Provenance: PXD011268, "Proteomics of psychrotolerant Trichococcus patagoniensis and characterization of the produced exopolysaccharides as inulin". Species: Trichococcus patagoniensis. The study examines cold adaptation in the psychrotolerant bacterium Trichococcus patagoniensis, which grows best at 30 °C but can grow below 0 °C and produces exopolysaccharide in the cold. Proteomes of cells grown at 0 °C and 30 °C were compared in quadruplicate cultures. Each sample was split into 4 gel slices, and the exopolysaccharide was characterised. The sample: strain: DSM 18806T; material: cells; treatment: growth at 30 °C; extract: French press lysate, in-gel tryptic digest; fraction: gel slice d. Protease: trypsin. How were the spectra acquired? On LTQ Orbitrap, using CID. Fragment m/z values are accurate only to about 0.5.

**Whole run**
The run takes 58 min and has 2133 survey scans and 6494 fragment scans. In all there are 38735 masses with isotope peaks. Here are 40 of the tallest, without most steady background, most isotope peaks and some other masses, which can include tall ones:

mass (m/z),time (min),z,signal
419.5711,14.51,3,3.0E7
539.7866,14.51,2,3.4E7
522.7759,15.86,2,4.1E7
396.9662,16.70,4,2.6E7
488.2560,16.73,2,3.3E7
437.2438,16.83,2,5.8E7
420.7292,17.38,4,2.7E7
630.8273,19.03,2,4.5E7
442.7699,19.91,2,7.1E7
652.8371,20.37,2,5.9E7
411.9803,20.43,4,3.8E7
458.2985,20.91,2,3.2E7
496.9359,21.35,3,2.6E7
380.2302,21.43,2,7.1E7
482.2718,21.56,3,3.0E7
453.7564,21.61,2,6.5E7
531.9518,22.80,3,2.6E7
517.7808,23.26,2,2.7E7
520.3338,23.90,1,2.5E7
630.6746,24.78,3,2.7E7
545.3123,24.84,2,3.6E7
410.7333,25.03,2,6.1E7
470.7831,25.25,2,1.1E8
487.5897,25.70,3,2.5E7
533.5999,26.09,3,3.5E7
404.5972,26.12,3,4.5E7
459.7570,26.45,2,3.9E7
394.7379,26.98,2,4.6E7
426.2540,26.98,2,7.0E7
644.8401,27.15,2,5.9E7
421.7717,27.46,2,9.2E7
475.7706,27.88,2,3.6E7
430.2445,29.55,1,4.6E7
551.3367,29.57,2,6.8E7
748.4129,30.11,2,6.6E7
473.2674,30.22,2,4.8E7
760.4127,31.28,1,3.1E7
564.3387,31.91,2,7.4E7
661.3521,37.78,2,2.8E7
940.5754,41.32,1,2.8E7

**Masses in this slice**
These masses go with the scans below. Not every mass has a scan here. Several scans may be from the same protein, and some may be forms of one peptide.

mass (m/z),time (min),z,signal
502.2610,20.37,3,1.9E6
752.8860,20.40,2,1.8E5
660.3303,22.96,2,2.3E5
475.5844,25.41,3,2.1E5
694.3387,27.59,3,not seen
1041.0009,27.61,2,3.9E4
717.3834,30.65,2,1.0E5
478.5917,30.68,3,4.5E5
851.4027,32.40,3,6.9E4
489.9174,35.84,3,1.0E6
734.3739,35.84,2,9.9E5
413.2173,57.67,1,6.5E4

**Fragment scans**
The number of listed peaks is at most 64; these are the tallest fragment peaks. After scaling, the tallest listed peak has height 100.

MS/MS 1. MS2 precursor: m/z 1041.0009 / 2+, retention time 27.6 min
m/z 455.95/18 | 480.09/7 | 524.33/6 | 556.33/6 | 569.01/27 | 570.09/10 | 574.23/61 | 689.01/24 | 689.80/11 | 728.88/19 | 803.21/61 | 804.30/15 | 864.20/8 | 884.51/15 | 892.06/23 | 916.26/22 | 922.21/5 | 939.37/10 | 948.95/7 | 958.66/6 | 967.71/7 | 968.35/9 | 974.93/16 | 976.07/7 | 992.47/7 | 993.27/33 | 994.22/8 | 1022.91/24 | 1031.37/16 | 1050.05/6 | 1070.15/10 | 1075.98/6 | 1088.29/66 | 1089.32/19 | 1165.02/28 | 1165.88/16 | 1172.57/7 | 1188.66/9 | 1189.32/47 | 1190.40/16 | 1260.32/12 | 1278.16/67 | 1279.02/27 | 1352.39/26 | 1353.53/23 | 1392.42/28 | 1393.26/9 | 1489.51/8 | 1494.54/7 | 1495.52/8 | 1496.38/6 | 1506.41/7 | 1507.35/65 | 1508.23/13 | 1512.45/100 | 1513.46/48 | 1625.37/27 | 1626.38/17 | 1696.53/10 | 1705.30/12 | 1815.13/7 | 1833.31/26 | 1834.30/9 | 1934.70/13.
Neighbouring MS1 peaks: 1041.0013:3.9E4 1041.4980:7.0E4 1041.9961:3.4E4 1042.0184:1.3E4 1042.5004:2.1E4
Identified fragments: {"1512.45": "y13", "1278.16": "b12", "1088.29": "y10", "1507.35": "b14", "574.23": "y5", "803.21": "y7", "1513.46": "y13 isotope", "1189.32": "y11", "993.27": "b9", "1392.42": "b13", "1279.02": "b12 isotope", "1625.37": "y14", "569.01": "b6", "1352.39": "y12", "689.01": "y6", "892.06": "b8", "1353.53": "y12 isotope", "916.26": "y8", "728.88": "b7", "1089.32": "y10 isotope", "455.95": "b5", "1626.38": "y14 isotope", "1190.40": "y11 isotope", "1031.37": "y9", "884.51": "y16(2+)", "804.30": "y7 isotope", "1934.70": "b18", "1508.23": "b14 isotope", "1705.30": "b16", "1260.32": "b12-H2O", "570.09": "b6 isotope", "1696.53": "y15", "1393.26": "b13 isotope", "994.22": "b9 isotope", "1489.51": "b14-H2O", "864.20": "a8", "1494.54": "y13-H2O", "948.95": "y17(2+)", "1050.05": "b10"}
Interpretation: IAEAAIC[Carbamidomethyl]YTGDINDPTQTK
ID confidence: 99%

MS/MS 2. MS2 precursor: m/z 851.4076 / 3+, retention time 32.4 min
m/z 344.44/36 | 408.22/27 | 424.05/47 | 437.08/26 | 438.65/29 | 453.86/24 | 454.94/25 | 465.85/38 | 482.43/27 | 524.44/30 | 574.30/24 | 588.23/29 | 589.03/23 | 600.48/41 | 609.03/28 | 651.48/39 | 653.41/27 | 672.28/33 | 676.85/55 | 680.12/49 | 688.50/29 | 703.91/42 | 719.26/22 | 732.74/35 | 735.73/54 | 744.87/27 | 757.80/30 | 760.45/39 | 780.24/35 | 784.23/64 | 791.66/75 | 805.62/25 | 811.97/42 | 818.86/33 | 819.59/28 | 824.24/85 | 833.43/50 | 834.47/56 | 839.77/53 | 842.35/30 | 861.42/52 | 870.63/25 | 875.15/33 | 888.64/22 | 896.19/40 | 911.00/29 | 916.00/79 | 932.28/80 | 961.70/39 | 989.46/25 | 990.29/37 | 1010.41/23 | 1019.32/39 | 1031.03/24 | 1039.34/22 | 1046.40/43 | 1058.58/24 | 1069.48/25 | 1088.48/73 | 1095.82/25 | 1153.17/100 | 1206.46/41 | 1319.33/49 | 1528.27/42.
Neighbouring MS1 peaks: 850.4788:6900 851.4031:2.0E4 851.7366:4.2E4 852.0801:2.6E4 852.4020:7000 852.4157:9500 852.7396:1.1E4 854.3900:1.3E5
Identified fragments: {"1153.17": "b21(2+)", "932.28": "b17(2+)", "1088.48": "y10", "676.85": "y12(2+)", "990.29": "b18(2+)", "732.74": "b13(2+)", "818.86": "b15(2+)", "574.30": "y5"}
Interpretation: DNNKIAEAAIC[Carbamidomethyl]YTGDINDPTQTK
ID confidence: 90%

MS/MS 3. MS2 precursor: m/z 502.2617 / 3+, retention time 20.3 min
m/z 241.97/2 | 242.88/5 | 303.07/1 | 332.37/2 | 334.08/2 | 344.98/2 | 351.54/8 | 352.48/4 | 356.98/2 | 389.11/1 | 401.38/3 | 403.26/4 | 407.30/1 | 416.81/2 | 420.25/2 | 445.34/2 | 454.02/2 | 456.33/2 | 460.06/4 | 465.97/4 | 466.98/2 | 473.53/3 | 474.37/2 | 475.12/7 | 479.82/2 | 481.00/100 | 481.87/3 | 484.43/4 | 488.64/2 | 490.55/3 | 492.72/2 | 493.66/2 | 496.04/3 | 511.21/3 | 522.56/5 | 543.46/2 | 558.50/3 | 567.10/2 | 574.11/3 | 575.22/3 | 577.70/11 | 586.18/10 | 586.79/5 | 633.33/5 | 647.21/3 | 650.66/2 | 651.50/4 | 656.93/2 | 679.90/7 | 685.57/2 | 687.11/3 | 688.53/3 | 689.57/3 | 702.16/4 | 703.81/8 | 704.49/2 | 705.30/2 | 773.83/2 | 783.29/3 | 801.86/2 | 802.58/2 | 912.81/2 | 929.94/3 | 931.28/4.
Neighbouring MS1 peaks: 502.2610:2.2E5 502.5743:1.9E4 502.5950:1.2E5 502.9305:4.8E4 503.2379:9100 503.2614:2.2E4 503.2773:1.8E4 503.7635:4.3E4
Identified fragments: {"577.70": "y10-NH3(2+) or y10-H2O(2+)", "586.18": "y10(2+)", "351.54": "y6(2+)", "931.28": "b8", "702.16": "y6", "575.22": "b5", "574.11": "y5"}
Interpretation: M[Oxidation]GEQIEVQIEKGK
ID confidence: 99%

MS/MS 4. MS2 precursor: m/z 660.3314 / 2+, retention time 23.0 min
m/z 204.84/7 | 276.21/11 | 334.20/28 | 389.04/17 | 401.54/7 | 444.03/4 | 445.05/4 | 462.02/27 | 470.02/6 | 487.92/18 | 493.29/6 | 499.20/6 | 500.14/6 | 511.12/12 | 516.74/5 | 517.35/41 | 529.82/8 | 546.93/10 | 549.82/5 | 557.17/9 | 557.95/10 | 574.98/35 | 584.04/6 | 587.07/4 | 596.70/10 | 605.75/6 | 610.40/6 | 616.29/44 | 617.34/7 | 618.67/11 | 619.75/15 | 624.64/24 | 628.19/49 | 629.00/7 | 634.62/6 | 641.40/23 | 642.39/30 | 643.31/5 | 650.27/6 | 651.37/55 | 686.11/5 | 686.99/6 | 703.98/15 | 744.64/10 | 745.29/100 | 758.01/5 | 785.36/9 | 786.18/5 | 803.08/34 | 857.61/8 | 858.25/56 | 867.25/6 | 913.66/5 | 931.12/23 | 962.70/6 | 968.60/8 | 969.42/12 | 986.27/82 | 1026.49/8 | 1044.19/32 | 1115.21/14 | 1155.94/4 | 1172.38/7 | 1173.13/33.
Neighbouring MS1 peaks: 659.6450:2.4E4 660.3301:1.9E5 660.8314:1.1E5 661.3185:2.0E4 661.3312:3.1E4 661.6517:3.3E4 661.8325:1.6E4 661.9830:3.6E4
Compared with scan 3, this peptide measures about 185.12 Da lighter. Shared peaks include scan 3's b5 and b8. Moved by the same mass: that scan's y5 to 389.04 (y3 here), y6 to 517.35 (y4 here).
Identified fragments: {"745.29": "y6", "986.27": "y8", "858.25": "y7", "651.37": "parent-H2O(2+)", "616.29": "y5", "517.35": "y4", "574.98": "b5", "803.08": "b7", "1173.13": "b10", "1044.19": "b9", "462.02": "b4", "931.12": "b8", "389.04": "y3", "703.98": "b6", "1115.21": "y9", "969.42": "y8-NH3", "546.93": "a5", "557.95": "b5-NH3 or y9(2+)", "557.17": "b5-H2O", "1172.38": "y10", "204.84": "b2", "617.34": "y5 isotope", "500.14": "y4-NH3", "686.99": "b6-NH3", "686.11": "b6-H2O", "445.05": "b4-NH3", "444.03": "b4-H2O"}
Interpretation: M[Oxidation]GEQIEVQIEK
ID confidence: 99%

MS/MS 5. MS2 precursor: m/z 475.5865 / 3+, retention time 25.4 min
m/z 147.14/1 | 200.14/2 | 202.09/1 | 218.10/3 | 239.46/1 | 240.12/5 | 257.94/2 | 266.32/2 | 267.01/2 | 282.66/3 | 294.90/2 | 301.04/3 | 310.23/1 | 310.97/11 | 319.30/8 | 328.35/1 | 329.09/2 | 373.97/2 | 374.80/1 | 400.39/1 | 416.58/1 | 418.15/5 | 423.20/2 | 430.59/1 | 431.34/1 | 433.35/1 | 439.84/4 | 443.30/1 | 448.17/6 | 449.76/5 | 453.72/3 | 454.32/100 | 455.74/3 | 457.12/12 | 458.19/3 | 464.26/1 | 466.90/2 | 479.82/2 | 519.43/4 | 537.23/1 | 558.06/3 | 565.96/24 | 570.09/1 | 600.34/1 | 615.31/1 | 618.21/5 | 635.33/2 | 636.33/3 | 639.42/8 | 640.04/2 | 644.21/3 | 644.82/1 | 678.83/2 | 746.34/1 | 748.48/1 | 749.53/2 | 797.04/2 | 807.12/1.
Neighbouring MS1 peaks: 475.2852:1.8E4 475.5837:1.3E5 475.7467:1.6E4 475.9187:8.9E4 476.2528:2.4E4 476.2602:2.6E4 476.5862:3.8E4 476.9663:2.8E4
Identified fragments: {"565.96": "y11(2+)", "639.42": "y12(2+)", "418.15": "y4", "618.21": "y6", "453.72": "b8(2+)", "466.90": "b4", "373.97": "y7(2+)", "423.20": "y8(2+)", "479.82": "y9(2+)"}
Interpretation: M[Oxidation]FGDIVKVTPSSK
ID confidence: 99%

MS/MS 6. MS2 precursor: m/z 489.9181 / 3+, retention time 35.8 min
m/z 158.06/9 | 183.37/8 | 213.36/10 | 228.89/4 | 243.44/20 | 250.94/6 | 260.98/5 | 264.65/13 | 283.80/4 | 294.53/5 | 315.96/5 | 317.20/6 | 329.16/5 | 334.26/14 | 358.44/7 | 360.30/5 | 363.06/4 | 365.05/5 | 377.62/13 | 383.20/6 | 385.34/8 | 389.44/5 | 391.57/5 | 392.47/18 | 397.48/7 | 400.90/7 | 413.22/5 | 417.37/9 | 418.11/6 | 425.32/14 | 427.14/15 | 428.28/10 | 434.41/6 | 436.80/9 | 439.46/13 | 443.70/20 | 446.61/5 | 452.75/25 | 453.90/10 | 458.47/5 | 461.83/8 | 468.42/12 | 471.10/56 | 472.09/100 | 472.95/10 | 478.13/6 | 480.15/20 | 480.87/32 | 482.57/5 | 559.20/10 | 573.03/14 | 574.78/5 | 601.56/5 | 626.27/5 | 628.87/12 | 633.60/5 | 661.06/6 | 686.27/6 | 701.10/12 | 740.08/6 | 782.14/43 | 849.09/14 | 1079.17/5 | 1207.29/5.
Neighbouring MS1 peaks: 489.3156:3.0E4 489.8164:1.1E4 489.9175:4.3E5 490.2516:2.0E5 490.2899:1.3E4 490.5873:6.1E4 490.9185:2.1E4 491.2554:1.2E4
Identified fragments: {"471.10": "y4-NH3", "782.14": "y6", "849.09": "b8", "573.03": "b6", "425.32": "b8(2+)", "686.27": "b7", "661.06": "b12(2+)", "1207.29": "b11", "391.57": "y6(2+)", "1079.17": "b10", "260.98": "y2"}
Interpretation: VVGDMALYMVQNK
ID confidence: 90%

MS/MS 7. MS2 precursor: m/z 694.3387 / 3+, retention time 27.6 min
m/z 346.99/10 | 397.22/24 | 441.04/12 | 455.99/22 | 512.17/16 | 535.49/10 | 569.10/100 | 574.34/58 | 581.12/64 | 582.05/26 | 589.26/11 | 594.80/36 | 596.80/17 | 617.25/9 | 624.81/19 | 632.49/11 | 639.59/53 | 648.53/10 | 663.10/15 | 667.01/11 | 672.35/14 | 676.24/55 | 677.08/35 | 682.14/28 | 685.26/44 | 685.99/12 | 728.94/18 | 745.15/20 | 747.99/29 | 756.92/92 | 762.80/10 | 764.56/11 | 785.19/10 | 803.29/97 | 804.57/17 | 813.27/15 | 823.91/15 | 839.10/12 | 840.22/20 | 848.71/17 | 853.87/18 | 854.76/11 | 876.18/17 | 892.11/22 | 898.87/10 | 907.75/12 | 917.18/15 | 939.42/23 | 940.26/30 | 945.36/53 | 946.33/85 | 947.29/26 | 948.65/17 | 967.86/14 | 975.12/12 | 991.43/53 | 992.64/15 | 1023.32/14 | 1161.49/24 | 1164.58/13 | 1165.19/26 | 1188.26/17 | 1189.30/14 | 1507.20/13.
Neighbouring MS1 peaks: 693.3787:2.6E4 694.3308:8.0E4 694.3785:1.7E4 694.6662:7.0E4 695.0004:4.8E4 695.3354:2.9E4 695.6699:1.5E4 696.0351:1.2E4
The same neutral mass as scan 1, in a different charge state and at about the same time. Shared peaks include that scan's b5, b6, b8, y7 and y17(2+).
Identified fragments: {"569.10": "b6", "803.29": "y7", "756.92": "y13(2+)", "574.34": "y5 or b11-H2O(2+)", "639.59": "b12(2+)", "594.80": "y11(2+)", "1165.19": "b11", "892.11": "b8", "455.99": "b5", "745.15": "b14-H2O(2+)", "948.65": "y17(2+)", "848.71": "y15(2+)", "917.18": "b17(2+)", "813.27": "y14(2+)", "967.86": "b18(2+)", "785.19": "y7-H2O"}
Interpretation: IAEAAIC[Carbamidomethyl]YTGDINDPTQTK
ID confidence: 99%

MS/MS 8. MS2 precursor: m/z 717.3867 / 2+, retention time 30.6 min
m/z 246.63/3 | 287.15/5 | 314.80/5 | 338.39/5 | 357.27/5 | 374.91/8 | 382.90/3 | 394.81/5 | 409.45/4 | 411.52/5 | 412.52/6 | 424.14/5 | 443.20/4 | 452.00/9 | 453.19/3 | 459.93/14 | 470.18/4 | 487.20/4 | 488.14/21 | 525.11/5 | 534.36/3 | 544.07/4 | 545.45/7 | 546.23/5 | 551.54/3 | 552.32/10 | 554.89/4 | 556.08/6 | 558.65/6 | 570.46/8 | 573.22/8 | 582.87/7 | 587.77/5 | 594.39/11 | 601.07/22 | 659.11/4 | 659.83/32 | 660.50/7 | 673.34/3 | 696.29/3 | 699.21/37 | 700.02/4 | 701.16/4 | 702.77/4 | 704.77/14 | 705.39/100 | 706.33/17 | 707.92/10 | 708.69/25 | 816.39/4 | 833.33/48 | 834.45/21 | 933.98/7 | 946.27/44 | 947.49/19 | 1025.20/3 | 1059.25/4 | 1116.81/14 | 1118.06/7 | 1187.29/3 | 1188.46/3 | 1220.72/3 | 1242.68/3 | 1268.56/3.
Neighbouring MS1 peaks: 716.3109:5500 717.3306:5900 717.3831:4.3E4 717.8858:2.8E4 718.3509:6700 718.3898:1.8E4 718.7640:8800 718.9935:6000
Identified fragments: {"705.39": "y6", "833.33": "y7", "946.27": "y8", "659.83": "y12(2+)", "601.07": "b6", "834.45": "y7 isotope", "488.14": "b5", "706.33": "y6 isotope", "1116.81": "y10", "459.93": "a5", "594.39": "y11(2+)", "707.92": "parent-H2O(2+)", "573.22": "a6", "374.91": "b4", "470.18": "b5-H2O", "816.39": "y7-NH3"}
Interpretation: DMAGLLKPQAAYR
ID confidence: 99%

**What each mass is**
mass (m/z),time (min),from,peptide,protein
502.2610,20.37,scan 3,M[Oxidation]GEQIEVQIEKGK,Pyruvate carboxylase (A0A2T5IMW3)
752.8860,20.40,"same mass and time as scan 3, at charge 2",M[Oxidation]GEQIEVQIEKGK,Pyruvate carboxylase (A0A2T5IMW3)
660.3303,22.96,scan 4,M[Oxidation]GEQIEVQIEK,Pyruvate carboxylase (A0A2T5IMW3)
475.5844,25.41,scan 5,M[Oxidation]FGDIVKVTPSSK,Pyruvate carboxylase (A0A2T5IMW3)
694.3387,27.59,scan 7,IAEAAIC[Carbamidomethyl]YTGDINDPTQTK,Pyruvate carboxylase (A0A2T5IMW3)
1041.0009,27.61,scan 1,IAEAAIC[Carbamidomethyl]YTGDINDPTQTK,Pyruvate carboxylase (A0A2T5IMW3)
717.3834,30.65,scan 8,DMAGLLKPQAAYR,Pyruvate carboxylase (A0A2T5IMW3)
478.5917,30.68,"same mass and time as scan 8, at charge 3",DMAGLLKPQAAYR,Pyruvate carboxylase (A0A2T5IMW3)
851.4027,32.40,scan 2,DNNKIAEAAIC[Carbamidomethyl]YTGDINDPTQTK,Pyruvate carboxylase (A0A2T5IMW3)
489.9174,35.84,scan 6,VVGDMALYMVQNK,Pyruvate carboxylase (A0A2T5IMW3)
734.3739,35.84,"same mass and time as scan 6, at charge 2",VVGDMALYMVQNK,Pyruvate carboxylase (A0A2T5IMW3)
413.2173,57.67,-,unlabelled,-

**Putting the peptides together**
- Scans 1, 2, 3, 4, 5, 6, 7 and 8: 7 peptides of Pyruvate carboxylase (C8U37_10548, A0A2T5IMW3). These scans cover residues 661-683, 708-720, 863-888 and 1007-1019 of its 1143 residues.